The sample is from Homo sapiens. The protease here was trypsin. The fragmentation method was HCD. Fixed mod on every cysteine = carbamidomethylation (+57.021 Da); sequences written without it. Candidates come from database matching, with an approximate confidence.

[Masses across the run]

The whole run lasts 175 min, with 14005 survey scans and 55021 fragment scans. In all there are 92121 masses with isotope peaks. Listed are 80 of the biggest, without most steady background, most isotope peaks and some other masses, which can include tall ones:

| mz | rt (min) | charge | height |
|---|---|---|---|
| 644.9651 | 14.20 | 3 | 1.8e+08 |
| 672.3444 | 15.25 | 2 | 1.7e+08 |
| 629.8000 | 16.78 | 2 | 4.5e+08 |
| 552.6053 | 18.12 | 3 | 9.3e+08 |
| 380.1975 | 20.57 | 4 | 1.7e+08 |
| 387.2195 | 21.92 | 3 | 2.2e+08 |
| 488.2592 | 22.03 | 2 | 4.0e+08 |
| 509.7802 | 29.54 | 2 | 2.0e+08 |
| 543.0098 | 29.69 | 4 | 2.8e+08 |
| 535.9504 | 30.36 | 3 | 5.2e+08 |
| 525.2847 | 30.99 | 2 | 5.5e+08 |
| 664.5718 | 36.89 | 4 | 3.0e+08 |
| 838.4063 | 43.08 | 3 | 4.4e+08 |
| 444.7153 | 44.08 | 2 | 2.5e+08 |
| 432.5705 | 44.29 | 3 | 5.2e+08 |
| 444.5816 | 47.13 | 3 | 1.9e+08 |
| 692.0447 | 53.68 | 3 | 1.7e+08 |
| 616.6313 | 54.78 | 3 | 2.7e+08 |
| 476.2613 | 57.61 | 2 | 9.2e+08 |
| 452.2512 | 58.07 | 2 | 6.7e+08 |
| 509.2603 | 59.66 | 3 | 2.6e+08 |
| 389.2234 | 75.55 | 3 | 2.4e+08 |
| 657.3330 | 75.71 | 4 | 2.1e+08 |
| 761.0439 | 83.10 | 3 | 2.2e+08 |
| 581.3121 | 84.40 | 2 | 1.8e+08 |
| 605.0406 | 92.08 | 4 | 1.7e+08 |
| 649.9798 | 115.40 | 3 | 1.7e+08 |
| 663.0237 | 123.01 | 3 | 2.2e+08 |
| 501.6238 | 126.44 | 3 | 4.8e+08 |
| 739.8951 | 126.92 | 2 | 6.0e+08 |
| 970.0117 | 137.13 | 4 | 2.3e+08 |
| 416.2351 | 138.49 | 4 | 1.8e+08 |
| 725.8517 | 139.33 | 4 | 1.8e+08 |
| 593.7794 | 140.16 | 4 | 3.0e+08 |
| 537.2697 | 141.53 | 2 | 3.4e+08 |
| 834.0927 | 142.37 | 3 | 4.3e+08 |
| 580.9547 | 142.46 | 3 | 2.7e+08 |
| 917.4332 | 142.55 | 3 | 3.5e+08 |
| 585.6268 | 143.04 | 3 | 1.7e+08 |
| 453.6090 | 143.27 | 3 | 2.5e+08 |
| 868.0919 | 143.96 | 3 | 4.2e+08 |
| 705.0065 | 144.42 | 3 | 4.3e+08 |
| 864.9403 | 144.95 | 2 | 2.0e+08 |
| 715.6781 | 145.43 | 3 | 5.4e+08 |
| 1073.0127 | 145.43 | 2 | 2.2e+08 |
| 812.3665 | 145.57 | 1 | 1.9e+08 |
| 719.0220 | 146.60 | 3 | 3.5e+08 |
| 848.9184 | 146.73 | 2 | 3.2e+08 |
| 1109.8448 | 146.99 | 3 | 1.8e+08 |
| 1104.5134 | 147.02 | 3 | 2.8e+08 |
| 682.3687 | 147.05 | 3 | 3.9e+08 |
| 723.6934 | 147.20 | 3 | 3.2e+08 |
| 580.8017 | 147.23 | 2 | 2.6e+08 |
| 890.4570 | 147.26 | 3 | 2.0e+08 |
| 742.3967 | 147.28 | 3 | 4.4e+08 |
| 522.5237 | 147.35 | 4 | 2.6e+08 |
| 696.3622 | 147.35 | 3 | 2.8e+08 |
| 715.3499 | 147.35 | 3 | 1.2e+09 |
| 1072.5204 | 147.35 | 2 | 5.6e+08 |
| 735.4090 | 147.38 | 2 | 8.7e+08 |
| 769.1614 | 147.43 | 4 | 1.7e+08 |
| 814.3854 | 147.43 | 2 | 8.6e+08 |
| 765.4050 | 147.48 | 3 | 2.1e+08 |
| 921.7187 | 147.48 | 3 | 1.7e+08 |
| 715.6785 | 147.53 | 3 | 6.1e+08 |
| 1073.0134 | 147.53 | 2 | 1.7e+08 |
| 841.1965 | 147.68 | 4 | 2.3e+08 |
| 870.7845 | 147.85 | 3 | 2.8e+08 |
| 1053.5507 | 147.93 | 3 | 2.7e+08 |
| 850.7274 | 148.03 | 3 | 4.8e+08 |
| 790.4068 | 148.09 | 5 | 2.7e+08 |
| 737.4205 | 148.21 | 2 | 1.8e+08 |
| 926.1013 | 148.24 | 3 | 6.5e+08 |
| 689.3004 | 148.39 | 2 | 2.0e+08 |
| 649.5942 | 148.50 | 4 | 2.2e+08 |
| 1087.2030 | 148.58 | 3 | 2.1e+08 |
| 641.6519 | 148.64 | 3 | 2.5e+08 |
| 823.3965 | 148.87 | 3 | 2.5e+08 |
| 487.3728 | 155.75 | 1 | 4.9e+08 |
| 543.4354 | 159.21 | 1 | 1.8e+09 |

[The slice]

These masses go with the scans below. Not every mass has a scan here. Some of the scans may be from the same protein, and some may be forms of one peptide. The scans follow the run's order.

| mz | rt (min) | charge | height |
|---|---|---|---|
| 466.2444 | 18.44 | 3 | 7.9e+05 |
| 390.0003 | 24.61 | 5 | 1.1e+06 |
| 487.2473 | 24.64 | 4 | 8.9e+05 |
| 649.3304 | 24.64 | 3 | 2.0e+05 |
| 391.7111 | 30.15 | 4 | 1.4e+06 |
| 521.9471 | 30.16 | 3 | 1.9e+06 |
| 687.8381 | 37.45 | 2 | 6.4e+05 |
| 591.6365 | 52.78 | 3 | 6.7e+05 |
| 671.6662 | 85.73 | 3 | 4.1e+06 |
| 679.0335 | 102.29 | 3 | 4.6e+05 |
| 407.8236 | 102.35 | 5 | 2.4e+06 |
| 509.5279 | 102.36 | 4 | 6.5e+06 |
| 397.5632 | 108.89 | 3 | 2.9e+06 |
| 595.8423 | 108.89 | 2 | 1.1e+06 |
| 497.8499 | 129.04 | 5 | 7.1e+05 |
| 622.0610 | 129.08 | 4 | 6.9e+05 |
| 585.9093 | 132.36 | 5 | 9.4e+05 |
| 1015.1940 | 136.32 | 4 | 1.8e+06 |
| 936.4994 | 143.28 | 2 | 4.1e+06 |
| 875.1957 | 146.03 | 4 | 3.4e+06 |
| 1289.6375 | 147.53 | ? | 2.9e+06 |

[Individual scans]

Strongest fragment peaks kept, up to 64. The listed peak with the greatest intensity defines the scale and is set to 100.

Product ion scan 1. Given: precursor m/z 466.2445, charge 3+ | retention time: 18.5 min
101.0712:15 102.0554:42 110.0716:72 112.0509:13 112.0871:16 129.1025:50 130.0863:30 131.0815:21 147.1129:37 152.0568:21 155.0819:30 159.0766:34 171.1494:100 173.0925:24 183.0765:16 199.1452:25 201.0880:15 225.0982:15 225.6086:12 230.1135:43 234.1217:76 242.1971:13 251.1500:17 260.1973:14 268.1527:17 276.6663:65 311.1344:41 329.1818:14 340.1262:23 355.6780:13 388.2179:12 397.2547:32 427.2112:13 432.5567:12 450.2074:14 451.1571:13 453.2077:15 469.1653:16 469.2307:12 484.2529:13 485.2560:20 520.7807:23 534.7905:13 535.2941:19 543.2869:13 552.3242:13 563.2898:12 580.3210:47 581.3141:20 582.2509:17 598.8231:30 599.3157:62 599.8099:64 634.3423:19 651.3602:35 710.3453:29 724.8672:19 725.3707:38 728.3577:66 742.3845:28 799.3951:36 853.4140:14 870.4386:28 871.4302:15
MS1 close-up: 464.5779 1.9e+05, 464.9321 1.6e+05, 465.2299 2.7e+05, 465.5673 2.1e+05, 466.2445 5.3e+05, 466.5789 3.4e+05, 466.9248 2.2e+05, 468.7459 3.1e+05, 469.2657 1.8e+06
Peak annotations:
147.11: y1 +K
260.20: y2 +I
397.25: y3 +H
599.32: y5 +SN(deam)
728.36: y6 +E
799.40: y7 +A
534.79: y9 2+ +RI
598.82: y10 2+ +Q
634.34: y11 2+ +A
201.09: b2 +EA
129.10: y1-H2O
130.09: y1-NH3
710.35: y6-H2O
355.68: y6-H2O 2+
183.08: b2-H2O
311.13: b3-H2O
234.12: b4-H2O 2+
580.32: b5-H2O
651.36: b6-H2O
102.06: a1
173.09: a2
251.15: internal HI
340.13: internal SN(deam)H
453.21: internal SN(deam)HI
469.17: internal ESN(deam)H
101.07: immonium Q
110.07: immonium H
112.09: immonium R-NH3
Ranking:
  EAQRIAESN(deam)HIK [0.98]

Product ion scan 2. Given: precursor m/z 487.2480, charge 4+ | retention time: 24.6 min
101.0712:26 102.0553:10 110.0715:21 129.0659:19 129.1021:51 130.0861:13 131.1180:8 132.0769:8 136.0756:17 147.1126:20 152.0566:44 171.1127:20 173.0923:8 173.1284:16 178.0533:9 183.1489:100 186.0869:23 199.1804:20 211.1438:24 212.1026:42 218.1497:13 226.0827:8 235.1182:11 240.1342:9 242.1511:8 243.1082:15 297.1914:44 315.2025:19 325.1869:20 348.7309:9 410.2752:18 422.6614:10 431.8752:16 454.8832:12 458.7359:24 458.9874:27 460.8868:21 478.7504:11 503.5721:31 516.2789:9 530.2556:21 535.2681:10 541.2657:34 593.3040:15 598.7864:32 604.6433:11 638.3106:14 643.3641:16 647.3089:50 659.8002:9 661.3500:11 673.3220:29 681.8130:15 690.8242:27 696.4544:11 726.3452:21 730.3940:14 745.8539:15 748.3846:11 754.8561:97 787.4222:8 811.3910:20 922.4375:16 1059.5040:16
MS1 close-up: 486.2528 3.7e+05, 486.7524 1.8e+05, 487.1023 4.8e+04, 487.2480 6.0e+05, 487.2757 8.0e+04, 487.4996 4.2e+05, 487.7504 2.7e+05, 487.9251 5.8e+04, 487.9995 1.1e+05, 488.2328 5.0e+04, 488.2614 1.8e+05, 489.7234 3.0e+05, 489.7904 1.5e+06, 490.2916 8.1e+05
Peak annotations:
147.11: y1 +K
218.15: y2 +A
661.35: y6
748.38: y7 +S
922.44: y9 +SS
1059.50: y10 +H
530.26: y10 2+
598.79: y11 2+ +H
647.31: y12 2+ +P
431.88: y12 3+
690.82: y13 2+ +S
460.89: y13 3+
726.35: y14 2+ +A
754.86: y15 2+ +G
503.57: y15 3+
811.39: y16 2+ +L
541.27: y16 3+
458.74: y18 4+ +PI
212.10: b3 +GGP
325.19: b4 +I
129.10: y1-H2O
130.09: y1-NH3
638.31: y12-H2O 2+
681.81: y13-H2O 2+
745.85: y15-H2O 2+
297.19: a4
101.07: internal GA-CO
129.07: internal GA
171.11: internal LG
183.15: internal PI-CO
211.14: internal PI
235.12: internal PH
242.15: internal LGA
102.06: immonium E
110.07: immonium H
458.99: y18 4+ isotope
Ranking:
  GGPILGASPHHSSSGEEKAK [0.99]

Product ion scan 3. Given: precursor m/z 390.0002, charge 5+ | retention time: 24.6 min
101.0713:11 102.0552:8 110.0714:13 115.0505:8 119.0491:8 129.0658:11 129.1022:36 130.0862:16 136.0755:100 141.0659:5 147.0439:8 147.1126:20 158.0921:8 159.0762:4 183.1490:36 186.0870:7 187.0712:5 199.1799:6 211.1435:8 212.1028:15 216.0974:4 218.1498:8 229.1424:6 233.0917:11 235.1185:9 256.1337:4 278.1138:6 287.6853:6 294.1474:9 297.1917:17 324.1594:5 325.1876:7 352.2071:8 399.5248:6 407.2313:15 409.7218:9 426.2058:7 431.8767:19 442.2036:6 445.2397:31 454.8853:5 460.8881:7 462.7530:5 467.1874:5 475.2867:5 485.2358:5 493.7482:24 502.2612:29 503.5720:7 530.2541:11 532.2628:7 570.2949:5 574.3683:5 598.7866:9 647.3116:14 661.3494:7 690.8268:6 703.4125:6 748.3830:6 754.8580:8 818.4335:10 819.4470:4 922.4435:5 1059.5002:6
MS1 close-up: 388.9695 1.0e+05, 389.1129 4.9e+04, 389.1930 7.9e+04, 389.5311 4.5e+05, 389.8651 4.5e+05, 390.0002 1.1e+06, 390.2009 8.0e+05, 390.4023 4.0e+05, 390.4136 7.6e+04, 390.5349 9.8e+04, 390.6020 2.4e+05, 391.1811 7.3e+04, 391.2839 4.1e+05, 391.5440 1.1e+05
Same neutral mass as scan 2, at another charge and at about the same time. Shared peaks include scan 2's y10 2+, y11 2+, y12 2+, y12 3+, y13 2+, y13 3+, y15 2+ and y15 3+.
Peak annotations:
147.11: y1 +K
218.15: y2 +A
475.29: y4 +EK
661.35: y6 +GE
748.38: y7 +S
922.44: y9 +SS
1059.50: y10 +H
530.25: y10 2+
598.79: y11 2+ +H
399.52: y11 3+
647.31: y12 2+ +P
431.88: y12 3+
690.83: y13 2+ +S
460.89: y13 3+
754.86: y15 2+ +GA
503.57: y15 3+
115.05: b2 +GG
212.10: b3 +P
325.19: b4 +I
129.10: y1-H2O
130.09: y1-NH3
229.14: y4-H2O 2+
297.19: a4
216.10: internal GAS
102.06: immonium E
110.07: immonium H
Ranking:
  GGPILGASPHHSSSGEEKAK [0.99]

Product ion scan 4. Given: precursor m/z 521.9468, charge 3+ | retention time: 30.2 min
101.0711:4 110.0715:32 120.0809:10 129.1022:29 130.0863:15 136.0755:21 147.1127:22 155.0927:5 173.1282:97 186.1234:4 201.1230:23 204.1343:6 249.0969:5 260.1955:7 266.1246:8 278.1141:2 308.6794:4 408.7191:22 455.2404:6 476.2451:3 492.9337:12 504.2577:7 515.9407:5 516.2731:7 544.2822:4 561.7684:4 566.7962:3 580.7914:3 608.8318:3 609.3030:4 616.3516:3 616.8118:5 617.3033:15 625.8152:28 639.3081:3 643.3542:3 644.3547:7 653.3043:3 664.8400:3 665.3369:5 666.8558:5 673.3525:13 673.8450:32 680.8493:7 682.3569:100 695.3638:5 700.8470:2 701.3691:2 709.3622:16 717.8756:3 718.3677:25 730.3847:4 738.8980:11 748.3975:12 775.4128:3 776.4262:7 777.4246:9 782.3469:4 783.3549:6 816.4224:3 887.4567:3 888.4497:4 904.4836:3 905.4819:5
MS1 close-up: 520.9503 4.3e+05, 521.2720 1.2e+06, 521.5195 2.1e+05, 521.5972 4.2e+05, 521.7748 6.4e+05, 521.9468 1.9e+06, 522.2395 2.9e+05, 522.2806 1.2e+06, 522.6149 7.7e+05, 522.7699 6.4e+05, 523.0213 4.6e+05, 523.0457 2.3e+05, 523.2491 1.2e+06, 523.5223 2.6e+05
Peak annotations:
147.11: y1 +K
204.13: y2 +G
616.35: y5 +RQQ
308.68: y5 2+
408.72: y7 2+ +AE
544.28: y9 2+ +RD
625.82: y10 2+ +Y
682.36: y11 2+ +L
455.24: y11 3+
738.90: y12 2+ +L
492.93: y12 3+
201.12: b2 +SL
748.40: b6
680.85: b11 2+
709.36: b12 2+ +G
129.10: y1-H2O
130.09: y1-NH3
186.12: y2-H2O
617.30: y10-NH3 2+
673.35: y11-H2O 2+
673.85: y11-NH3 2+
730.38: b6-H2O
700.85: b12-NH3 2+
173.13: a2
515.94: precursor-H2O 3+
516.27: precursor-NH3 3+
101.07: immonium Q
136.08: immonium Y
Ranking:
  SLLYRDAERQQGK [0.99]

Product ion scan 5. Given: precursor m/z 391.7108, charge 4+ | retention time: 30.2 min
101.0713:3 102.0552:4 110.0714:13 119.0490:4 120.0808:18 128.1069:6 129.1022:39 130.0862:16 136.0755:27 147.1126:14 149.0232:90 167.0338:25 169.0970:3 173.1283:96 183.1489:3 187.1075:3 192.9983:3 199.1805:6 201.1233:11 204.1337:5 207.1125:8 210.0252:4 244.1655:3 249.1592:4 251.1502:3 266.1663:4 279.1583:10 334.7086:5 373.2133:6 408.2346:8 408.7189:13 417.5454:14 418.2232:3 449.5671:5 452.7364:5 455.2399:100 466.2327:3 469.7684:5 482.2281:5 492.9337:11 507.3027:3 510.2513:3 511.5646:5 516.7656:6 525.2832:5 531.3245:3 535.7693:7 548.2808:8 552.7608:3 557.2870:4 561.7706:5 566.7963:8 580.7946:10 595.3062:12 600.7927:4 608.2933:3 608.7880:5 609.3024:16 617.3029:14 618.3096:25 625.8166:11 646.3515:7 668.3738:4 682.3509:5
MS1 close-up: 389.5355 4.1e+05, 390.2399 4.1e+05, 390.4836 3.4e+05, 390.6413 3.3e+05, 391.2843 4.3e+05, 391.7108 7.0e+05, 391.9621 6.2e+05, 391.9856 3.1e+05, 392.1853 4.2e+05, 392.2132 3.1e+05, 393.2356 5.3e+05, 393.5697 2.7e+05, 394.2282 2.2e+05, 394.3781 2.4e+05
Same neutral mass as scan 4, in a different charge state and at about the same time. The peaks in common include scan 4's b2, y1, y2, y7 2+, y10 2+, y11 2+, y11 3+ and y12 3+.
Peak annotations:
147.11: y1 +K
204.13: y2 +G
408.72: y7 2+
466.23: y8 2+ +D
625.82: y10 2+ +YR
417.55: y10 3+
682.35: y11 2+ +L
455.24: y11 3+
492.93: y12 3+ +L
201.12: b2 +SL
129.10: y1-H2O
130.09: y1-NH3
187.11: y2-NH3
535.77: y9-NH3 2+
617.30: y10-NH3 2+
173.13: a2
548.28: internal LYRD
101.07: immonium Q
102.06: immonium E
136.08: immonium Y
Ranking:
  SLLYRDAERQQGK [0.99]

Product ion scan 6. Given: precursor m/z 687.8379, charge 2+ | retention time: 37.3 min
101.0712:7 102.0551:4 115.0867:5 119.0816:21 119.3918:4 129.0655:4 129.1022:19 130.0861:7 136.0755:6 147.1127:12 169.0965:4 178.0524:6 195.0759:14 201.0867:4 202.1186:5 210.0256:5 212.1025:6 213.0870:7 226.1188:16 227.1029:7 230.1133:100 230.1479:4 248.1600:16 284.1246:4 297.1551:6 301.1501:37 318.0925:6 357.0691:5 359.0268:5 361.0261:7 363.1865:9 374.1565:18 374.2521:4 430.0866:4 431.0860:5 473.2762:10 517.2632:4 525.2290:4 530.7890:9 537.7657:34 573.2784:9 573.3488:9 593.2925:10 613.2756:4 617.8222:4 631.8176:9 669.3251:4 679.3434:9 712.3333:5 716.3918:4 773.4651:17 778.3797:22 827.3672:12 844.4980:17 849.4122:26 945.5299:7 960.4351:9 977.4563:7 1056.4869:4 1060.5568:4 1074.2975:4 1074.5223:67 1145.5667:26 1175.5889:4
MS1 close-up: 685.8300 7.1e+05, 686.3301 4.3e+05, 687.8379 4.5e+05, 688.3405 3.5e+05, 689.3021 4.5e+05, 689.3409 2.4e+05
Peak annotations:
147.11: y1 +K
248.16: y2 +T
363.19: y3 +D
593.29: y5 +MV
778.38: y7 +GQ
849.41: y8 +A
1074.52: y10 +PQ
537.77: y10 2+
1145.57: y11 +A
573.28: y11 2+
230.11: b2 +TQ
301.15: b3 +A
129.10: y1-H2O
130.09: y1-NH3
230.15: y2-H2O
960.44: y9-NH3
212.10: b2-H2O
213.09: b2-NH3
284.12: b3-NH3
202.12: a2
129.07: internal AG
169.10: internal AP
226.12: internal PQ
297.16: internal QAP
613.28: internal PQAGQM
101.07: immonium Q
Ranking:
  TQAPQAGQMVDTK [0.99]

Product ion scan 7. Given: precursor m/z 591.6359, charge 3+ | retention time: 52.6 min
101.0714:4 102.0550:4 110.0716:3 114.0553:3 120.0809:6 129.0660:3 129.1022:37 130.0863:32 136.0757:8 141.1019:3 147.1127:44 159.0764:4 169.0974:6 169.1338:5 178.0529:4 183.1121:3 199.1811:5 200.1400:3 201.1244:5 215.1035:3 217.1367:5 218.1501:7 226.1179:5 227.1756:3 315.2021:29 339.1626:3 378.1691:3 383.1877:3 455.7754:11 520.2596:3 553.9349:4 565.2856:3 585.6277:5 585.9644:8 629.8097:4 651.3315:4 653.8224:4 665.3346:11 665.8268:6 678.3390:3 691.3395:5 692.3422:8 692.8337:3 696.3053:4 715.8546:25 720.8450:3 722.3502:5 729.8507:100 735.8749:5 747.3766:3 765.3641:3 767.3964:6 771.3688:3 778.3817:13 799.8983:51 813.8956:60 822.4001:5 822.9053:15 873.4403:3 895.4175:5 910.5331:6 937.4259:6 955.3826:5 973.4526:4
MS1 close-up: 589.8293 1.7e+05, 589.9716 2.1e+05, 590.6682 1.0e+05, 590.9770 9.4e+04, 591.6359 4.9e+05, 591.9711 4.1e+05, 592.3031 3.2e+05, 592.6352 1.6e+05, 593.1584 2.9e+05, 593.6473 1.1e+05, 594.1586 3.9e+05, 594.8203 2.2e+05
Peak annotations:
147.11: y1 +K
218.15: y2 +A
315.20: y3 +P
114.06: b1 +(ac)-A
215.10: b2 +T
747.38: b7
565.29: b10 2+ +PER
629.81: b11 2+ +E
665.33: b12 2+ +A
729.85: b13 2+ +E
778.38: b14 2+ +P
813.90: b15 2+ +A
129.10: y1-H2O
130.09: y1-NH3
200.14: y2-H2O
201.12: y2-NH3
735.87: y13-NH3 2+
720.85: b13-H2O 2+
585.63: precursor-H2O 3+
585.96: precursor-NH3 3+
141.10: internal PA-CO
169.10: internal PA
102.06: immonium E
120.08: immonium F
Ranking:
  (ac)-ATARTFGPEREAEPAK [0.99]

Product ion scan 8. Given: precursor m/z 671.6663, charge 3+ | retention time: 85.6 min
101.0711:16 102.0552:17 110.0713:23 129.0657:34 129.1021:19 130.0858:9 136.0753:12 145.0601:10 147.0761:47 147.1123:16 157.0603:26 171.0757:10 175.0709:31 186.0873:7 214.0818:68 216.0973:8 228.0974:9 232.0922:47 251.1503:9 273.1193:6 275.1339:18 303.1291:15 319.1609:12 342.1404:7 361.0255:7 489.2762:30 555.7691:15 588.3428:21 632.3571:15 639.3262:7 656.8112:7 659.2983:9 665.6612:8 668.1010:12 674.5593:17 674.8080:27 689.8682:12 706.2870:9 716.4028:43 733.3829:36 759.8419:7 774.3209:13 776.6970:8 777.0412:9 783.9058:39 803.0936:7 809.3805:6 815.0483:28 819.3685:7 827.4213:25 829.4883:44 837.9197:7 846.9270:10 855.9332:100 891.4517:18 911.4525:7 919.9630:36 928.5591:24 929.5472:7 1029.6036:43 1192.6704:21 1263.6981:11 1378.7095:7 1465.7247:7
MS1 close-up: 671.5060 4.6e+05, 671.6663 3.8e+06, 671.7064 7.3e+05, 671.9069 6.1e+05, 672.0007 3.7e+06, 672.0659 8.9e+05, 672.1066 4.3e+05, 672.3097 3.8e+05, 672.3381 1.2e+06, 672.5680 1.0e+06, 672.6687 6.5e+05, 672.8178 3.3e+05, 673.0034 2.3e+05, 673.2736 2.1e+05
Peak annotations:
147.11: y1 +K
489.28: y4 +GRE
588.34: y5 +V
716.40: y6 +Q
829.49: y7 +I
928.56: y8 +V
1029.60: y9 +T
1192.67: y10 +Y
1263.70: y11 +A
632.36: y11 2+
689.87: y12 2+ +D
733.38: y13 2+ +S
783.91: y14 2+ +T
827.42: y15 2+ +S
855.93: y16 2+ +G
891.45: y17 2+ +A
919.96: y18 2+ +G
175.07: b2 +SS
232.09: b3 +G
303.13: b4 +A
129.10: y1-H2O
130.09: y1-NH3
846.93: y16-H2O 2+
911.45: y18-NH3 2+
157.06: b2-H2O
214.08: b3-H2O
342.14: b5-H2O
147.08: a2
275.13: a4
665.66: precursor-H2O 3+
129.07: internal GA
145.06: internal SG
186.09: internal GAG
216.10: internal SGA
273.12: internal SGAG
101.07: immonium Q
102.06: immonium E
136.08: immonium Y
Ranking:
  SSGAGSTSDAYTVIQVGREK [0.99]

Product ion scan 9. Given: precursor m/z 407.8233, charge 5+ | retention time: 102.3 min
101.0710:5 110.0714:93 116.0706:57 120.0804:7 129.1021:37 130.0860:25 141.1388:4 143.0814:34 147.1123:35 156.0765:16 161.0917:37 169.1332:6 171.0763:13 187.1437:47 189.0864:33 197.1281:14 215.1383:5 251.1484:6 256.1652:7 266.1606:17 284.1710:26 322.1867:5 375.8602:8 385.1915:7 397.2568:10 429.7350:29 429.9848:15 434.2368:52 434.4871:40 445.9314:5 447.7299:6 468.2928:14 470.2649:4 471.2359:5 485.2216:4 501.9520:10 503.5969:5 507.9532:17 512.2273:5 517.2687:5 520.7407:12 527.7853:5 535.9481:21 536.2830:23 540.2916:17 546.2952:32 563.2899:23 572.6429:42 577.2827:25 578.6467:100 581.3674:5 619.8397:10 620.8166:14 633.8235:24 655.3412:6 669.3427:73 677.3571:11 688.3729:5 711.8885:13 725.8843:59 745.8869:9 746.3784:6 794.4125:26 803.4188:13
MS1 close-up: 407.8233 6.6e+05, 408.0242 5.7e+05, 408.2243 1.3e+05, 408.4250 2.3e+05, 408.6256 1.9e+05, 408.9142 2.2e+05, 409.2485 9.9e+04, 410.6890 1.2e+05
Peak annotations:
147.11: y1 +K
284.17: y2 +H
397.26: y3 +I
468.29: y4 +A
445.93: y11 3+
507.95: y13 3+ +AD
546.30: y14 3+ +D
578.65: y15 3+ +P
189.09: b2 +ST
129.10: y1-H2O
130.09: y1-NH3
266.16: y2-H2O
171.08: b2-H2O
161.09: a2
322.19: internal AIH
110.07: immonium H
Ranking:
  STLPDADREREAILAIHK [0.99]

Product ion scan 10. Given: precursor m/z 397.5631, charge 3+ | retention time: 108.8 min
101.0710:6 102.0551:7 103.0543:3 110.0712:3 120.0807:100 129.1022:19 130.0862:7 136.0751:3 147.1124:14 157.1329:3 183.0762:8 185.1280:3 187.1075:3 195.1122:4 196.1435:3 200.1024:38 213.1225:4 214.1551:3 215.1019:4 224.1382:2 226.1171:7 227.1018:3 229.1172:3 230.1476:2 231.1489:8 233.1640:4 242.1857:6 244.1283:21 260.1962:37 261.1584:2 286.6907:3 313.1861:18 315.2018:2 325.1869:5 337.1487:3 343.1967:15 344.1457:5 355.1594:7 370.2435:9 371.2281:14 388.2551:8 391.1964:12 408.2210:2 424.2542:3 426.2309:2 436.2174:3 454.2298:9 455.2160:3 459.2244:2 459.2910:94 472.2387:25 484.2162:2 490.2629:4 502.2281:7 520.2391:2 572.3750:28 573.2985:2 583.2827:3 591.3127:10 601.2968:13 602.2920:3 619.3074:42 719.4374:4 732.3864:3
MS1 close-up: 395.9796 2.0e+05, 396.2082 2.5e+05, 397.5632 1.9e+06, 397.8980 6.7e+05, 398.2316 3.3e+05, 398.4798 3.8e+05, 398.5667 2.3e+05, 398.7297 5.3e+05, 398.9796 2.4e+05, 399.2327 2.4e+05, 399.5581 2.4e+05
Peak annotations:
147.11: y1 +K
260.20: y2 +L
388.26: y3 +Q
459.29: y4 +A
230.15: y4 2+
572.38: y5 +L
286.69: y5 2+
719.44: y6 +F
244.13: b2 +KD
343.20: b3 +V
472.24: b4 +E
619.31: b5 +F
732.39: b6 +L
129.10: y1-H2O
130.09: y1-NH3
242.19: y2-H2O
370.24: y3-H2O
371.23: y3-NH3
226.12: b2-H2O
227.10: b2-NH3
325.19: b3-H2O
454.23: b4-H2O
455.22: b4-NH3
601.30: b5-H2O
315.20: a3
591.31: a5
157.13: internal LA-CO
185.13: internal LA
187.11: internal DV-CO
200.10: internal AQ
215.10: internal DV
229.12: internal VE
233.16: internal FL-CO
261.16: internal FL
313.19: internal LAQ
344.15: internal DVE
101.07: immonium Q
102.06: immonium E
120.08: immonium F
Ranking:
  KDVEFLAQLK [0.99]

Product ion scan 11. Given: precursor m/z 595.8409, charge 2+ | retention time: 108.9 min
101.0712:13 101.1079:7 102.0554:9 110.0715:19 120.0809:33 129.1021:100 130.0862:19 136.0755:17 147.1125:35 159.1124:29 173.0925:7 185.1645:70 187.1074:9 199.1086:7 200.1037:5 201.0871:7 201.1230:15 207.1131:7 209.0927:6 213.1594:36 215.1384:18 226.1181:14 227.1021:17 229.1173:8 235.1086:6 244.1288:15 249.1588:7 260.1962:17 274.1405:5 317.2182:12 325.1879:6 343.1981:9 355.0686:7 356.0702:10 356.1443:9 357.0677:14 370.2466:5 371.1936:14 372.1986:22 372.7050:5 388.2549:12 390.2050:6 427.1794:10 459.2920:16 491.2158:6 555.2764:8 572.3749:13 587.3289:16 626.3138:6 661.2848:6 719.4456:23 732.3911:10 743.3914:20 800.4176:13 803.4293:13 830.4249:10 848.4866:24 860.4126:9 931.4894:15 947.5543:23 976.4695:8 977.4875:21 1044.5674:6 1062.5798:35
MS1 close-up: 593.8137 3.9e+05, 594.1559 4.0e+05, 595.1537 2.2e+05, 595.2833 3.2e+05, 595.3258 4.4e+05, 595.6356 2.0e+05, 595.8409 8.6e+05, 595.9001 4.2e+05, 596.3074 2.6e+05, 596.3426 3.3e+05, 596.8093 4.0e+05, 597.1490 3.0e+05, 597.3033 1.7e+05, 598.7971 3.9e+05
Same neutral mass as scan 10, at another charge and at about the same time. Shared peaks include scan 10's b3, b6, y1, y2, y3, y4, y5 and y6.
Peak annotations:
147.11: y1 +K
260.20: y2 +L
388.25: y3 +Q
459.29: y4 +A
572.37: y5 +L
719.45: y6 +F
848.49: y7 +E
947.55: y8 +V
1062.58: y9 +D
244.13: b2 +KD
343.20: b3 +V
732.39: b6 +EFL
803.43: b7 +A
931.49: b8 +Q
1044.57: b9 +L
129.10: y1-H2O
130.09: y1-NH3
370.25: y3-H2O
226.12: b2-H2O
227.10: b2-NH3
325.19: b3-H2O
101.11: a1
587.33: precursor-NH3 2+
390.21: internal EFL
491.22: internal DVEF
101.07: immonium Q
102.06: immonium E
120.08: immonium F
Ranking:
  KDVEFLAQLK [0.99]

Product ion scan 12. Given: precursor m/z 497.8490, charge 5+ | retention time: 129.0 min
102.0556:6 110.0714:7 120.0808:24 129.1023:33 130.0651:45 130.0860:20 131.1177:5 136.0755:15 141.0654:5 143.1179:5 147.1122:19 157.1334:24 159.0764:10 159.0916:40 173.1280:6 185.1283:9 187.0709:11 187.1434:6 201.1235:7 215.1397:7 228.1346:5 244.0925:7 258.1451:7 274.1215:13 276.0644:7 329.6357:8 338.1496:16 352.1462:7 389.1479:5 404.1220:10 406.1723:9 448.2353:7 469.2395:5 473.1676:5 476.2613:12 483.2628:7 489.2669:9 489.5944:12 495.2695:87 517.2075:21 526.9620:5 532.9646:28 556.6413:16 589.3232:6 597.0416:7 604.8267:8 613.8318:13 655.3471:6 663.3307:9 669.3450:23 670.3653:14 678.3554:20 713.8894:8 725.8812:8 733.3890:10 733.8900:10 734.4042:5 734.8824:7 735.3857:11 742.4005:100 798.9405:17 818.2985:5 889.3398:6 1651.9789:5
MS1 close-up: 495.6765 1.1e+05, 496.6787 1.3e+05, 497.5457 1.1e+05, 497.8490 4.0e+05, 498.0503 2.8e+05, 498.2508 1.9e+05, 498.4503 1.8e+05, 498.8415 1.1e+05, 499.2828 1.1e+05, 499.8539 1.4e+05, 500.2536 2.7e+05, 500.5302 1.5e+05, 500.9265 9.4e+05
Peak annotations:
147.11: y1 +K
589.32: y5
613.83: y10 2+
713.89: y12 2+ +SL
476.26: y12 3+
742.40: y13 2+ +G
495.27: y13 3+
798.94: y14 2+ +L
532.96: y14 3+
556.64: y15 3+ +A
274.12: b2 +IC
389.15: b3 +D
517.21: b4 +Q
889.34: b7 +WDA
129.10: y1-H2O
130.09: y1-NH3
258.15: y2-H2O
604.83: y10-H2O 2+
733.39: y13-H2O 2+
733.89: y13-NH3 2+
157.13: internal AL-CO
159.08: internal DA-CO
173.13: internal SL-CO
185.13: internal AL
187.07: internal DA
187.14: internal LT-CO
201.12: internal SL
215.14: internal LT
244.09: internal DQ
276.06: internal CD
404.12: internal CDQ
102.06: immonium E
110.07: immonium H
159.09: immonium W
Ranking:
  ICDQWDALGSLTHSRREALEK [0.99]

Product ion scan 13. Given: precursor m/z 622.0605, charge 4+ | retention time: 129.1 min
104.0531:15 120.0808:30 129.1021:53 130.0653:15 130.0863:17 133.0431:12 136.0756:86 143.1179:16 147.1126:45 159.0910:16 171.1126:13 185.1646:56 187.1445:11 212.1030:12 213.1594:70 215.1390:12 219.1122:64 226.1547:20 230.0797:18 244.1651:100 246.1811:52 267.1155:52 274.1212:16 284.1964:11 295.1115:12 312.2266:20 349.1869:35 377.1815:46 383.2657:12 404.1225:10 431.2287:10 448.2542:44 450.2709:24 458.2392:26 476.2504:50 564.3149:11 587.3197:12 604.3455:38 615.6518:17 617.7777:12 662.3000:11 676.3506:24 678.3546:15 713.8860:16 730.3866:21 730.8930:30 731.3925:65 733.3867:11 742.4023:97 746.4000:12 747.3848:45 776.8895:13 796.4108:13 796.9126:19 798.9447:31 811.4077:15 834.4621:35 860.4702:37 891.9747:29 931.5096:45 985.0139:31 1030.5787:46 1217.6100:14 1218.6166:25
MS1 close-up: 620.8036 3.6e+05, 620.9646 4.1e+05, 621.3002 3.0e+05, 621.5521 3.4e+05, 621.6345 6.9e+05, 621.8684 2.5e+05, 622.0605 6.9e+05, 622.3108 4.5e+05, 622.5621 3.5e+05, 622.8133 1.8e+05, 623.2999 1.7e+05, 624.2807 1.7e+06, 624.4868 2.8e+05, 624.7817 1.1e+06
The same neutral mass as scan 12, at another charge and at about the same time. Shared peaks include that scan's b2, y1, y12 2+, y13 2+ and y14 2+.
Peak annotations:
147.11: y1 +K
713.89: y12 2+
742.40: y13 2+ +G
798.94: y14 2+ +L
834.46: y15 2+ +A
891.97: y16 2+ +D
985.01: y17 2+ +W
274.12: b2 +IC
129.10: y1-H2O
130.09: y1-NH3
133.04: immonium C(cam)
159.09: immonium W
Ranking:
  ICDQWDALGSLTHSRREALEK [0.90]

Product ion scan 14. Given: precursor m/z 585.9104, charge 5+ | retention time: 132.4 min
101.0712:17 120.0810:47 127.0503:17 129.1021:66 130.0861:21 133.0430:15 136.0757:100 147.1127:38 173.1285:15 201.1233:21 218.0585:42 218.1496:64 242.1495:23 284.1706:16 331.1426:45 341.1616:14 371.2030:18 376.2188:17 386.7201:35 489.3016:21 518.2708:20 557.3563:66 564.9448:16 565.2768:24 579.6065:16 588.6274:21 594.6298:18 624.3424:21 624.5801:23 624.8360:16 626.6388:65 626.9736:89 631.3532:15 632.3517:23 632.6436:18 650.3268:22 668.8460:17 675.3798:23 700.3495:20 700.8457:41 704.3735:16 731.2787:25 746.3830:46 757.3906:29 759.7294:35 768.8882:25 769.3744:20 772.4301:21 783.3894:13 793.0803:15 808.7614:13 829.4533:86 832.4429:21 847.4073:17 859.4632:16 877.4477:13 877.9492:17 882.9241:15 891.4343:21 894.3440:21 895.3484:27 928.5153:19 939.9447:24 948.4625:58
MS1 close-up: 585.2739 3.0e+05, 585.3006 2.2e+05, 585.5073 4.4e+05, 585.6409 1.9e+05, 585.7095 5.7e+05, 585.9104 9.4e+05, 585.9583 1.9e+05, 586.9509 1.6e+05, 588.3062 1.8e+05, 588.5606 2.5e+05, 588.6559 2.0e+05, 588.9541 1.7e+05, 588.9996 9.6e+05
Peak annotations:
147.11: y1 +K
376.22: y3 +QT
489.30: y4 +I
675.38: y5 +W
772.43: y6 +P
386.72: y6 2+
829.45: y7 +G
928.52: y8 +V
891.43: b15 2+
594.63: b15 3+
948.46: b16 2+ +N
632.64: b16 3+
129.10: y1-H2O
130.09: y1-NH3
847.41: b14-NH3 2+
882.92: b15-NH3 2+
939.94: b16-NH3 2+
101.07: a1
341.16: internal GPW
120.08: immonium F
Ranking:
  QQSNEHLRRQFASQANVVGPWIQTK selected as M+3 [0.90]

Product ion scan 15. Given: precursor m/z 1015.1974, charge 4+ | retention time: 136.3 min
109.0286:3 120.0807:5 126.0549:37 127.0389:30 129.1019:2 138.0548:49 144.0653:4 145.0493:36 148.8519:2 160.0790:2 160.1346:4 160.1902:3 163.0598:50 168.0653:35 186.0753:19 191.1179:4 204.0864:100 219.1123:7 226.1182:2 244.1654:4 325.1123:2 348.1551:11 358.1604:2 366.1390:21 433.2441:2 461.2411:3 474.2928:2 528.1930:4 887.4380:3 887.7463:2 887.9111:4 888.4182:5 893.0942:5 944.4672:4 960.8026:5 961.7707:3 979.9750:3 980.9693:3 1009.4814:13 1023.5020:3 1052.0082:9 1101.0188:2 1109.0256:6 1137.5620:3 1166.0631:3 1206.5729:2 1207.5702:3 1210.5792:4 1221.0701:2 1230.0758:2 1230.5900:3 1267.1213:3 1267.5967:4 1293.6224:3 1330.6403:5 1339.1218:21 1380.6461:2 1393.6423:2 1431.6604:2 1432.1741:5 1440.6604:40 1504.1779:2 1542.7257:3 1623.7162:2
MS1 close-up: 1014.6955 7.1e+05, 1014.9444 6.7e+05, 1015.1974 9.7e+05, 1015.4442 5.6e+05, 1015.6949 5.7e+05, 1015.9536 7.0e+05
Peak annotations:
244.17: y2 +PK
1009.48: y9
1137.56: y10 +K
887.91: y15 2+
944.47: y16 2+ +L
979.98: y17 2+ +A
1023.50: y18 2+ +S
1052.01: y19 2+ +G
1109.03: y20 2+ +N
1230.08: y22 2+ +EI
219.11: b2 +FA
348.16: b3 +E
461.24: b4 +I
129.10: y1-H2O
1221.07: y22-H2O 2+
191.12: a2
433.24: a4
138.05: HexNAc fragment oxonium
144.07: HexNAc fragment oxonium
168.07: HexNAc-2H2O oxonium
186.08: HexNAc-H2O oxonium
204.09: HexNAc oxonium
366.14: HexHexNAc oxonium
528.19: Hex2HexNAc oxonium
893.09: Y0 3+
960.80: Y1 3+
1339.12: Y0 2+
1440.66: Y1 2+
120.08: immonium F
888.42: y15 2+ isotope
Ranking:
  FAEINGSALCSYNLKPSEYTTSPK with an N-glycan of about 1378 Da, composition not settled, taking the precursor as the M+2 isotope peak [0.90]

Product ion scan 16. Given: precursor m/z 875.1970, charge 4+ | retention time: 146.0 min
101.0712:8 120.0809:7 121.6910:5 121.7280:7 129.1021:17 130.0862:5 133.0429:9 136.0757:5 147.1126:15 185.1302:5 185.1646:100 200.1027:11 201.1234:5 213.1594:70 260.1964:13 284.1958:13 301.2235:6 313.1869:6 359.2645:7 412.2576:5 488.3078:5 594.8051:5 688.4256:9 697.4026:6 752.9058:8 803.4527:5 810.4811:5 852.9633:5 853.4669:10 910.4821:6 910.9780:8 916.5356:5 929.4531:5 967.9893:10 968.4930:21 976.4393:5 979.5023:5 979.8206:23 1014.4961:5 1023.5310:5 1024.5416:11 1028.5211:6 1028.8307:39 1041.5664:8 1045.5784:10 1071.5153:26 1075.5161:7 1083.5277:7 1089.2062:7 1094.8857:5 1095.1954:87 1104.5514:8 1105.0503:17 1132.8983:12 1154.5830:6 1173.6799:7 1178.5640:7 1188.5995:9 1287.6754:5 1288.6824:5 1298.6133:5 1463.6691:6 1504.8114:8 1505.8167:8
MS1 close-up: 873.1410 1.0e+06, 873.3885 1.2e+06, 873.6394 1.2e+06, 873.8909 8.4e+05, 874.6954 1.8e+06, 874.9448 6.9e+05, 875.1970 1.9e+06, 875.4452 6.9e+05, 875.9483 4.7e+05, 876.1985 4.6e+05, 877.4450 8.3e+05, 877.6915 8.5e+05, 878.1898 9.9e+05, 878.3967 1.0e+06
Peak annotations:
147.11: y1 +K
260.20: y2 +L
359.26: y3 +V
488.31: y4 +E
688.43: y6 +TV
803.45: y7 +D
916.54: y8 +L
1045.58: y9 +E
1173.68: y10 +K
1504.81: y13 +TTE
752.91: y13 2+
852.96: y15 2+ +TV
910.48: y16 2+ +D
967.99: y17 2+ +D
1024.54: y18 2+ +L
1104.55: y19 2+ +C
979.50: y26 3+
1028.52: y27 3+ +F
1094.89: y29 3+ +AQ
213.16: b2 +VL
284.20: b3 +A
412.26: b4 +Q
1188.60: b11
594.81: b11 2+
1287.68: b12 +V
129.10: y1-H2O
130.09: y1-NH3
185.16: a2
185.13: internal LA
200.10: internal AQ
201.12: internal TV
313.19: internal LAQ
101.07: immonium Q
120.08: immonium F
133.04: immonium C(cam)
853.47: y15 2+ isotope
910.98: y16 2+ isotope
968.49: y17 2+ isotope
1105.05: y19 2+ isotope
1288.68: b12 isotope
1505.82: y13 isotope
Ranking:
  VLAQFGERASEVCLDDTVTTEKELDTVEVLK selected as M+3 [0.99]

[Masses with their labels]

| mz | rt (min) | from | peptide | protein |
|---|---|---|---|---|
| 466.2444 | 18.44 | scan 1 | EAQRIAESN(deam)HIK | ACTN4 |
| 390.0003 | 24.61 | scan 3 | GGPILGASPHHSSSGEEKAK | RAB11FIP5 |
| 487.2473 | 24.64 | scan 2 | GGPILGASPHHSSSGEEKAK | RAB11FIP5 |
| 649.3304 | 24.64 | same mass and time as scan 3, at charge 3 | GGPILGASPHHSSSGEEKAK | RAB11FIP5 |
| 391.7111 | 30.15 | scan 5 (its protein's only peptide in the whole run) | SLLYRDAERQQGK | RAB33A (rests on one peptide) |
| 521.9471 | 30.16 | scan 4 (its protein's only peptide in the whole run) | SLLYRDAERQQGK | RAB33A (rests on one peptide) |
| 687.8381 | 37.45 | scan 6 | TQAPQAGQMVDTK | RAB11FIP5 |
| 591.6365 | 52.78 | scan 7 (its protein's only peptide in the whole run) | (ac)-ATARTFGPEREAEPAK | NISCH (rests on one peptide) |
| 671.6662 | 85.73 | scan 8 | SSGAGSTSDAYTVIQVGREK | RAB11FIP5 |
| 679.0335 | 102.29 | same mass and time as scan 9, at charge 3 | STLPDADREREAILAIHK | ACTN4 |
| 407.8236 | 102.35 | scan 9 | STLPDADREREAILAIHK | ACTN4 |
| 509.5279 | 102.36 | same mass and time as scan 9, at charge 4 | STLPDADREREAILAIHK | ACTN4 |
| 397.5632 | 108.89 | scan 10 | KDVEFLAQLK | PIP4K2A |
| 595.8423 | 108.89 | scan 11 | KDVEFLAQLK | PIP4K2A |
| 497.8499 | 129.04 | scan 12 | ICDQWDALGSLTHSRREALEK | ACTN4 |
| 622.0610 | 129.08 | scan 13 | ICDQWDALGSLTHSRREALEK | ACTN4 |
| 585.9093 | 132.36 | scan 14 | QQSNEHLRRQFASQANVVGPWIQTK selected as M+3 | ACTN4 |
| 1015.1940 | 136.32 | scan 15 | FAEINGSALCSYNLKPSEYTTSPK carrying about 1378 Da of N-glycan of unsettled composition, taking the precursor as the M+2 isotope peak | SLC44A1 |
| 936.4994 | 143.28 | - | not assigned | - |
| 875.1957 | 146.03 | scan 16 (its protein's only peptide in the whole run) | VLAQFGERASEVCLDDTVTTEKELDTVEVLK selected as M+3 | NISCH (rests on one peptide) |
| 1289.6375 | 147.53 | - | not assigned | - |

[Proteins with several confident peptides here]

- Scans 1, 9, 12, 13 and 14: 4 peptides of Alpha-actinin-4 (ACTN4, O43707). These scans cover residues 498-518, 575-604 and 644-668 of its 911 residues.
- Scans 2, 3, 6 and 8: 3 peptides of Rab11 family-interacting protein 5 (RAB11FIP5, Q9BXF6). These scans cover residues 35-54, 487-506 and 571-583 of its 653 residues.
- Scans 7 and 16: 2 peptides of Nischarin (NISCH, Q9Y2I1). These scans cover residues 2-17 and 424-454 of its 1504 residues.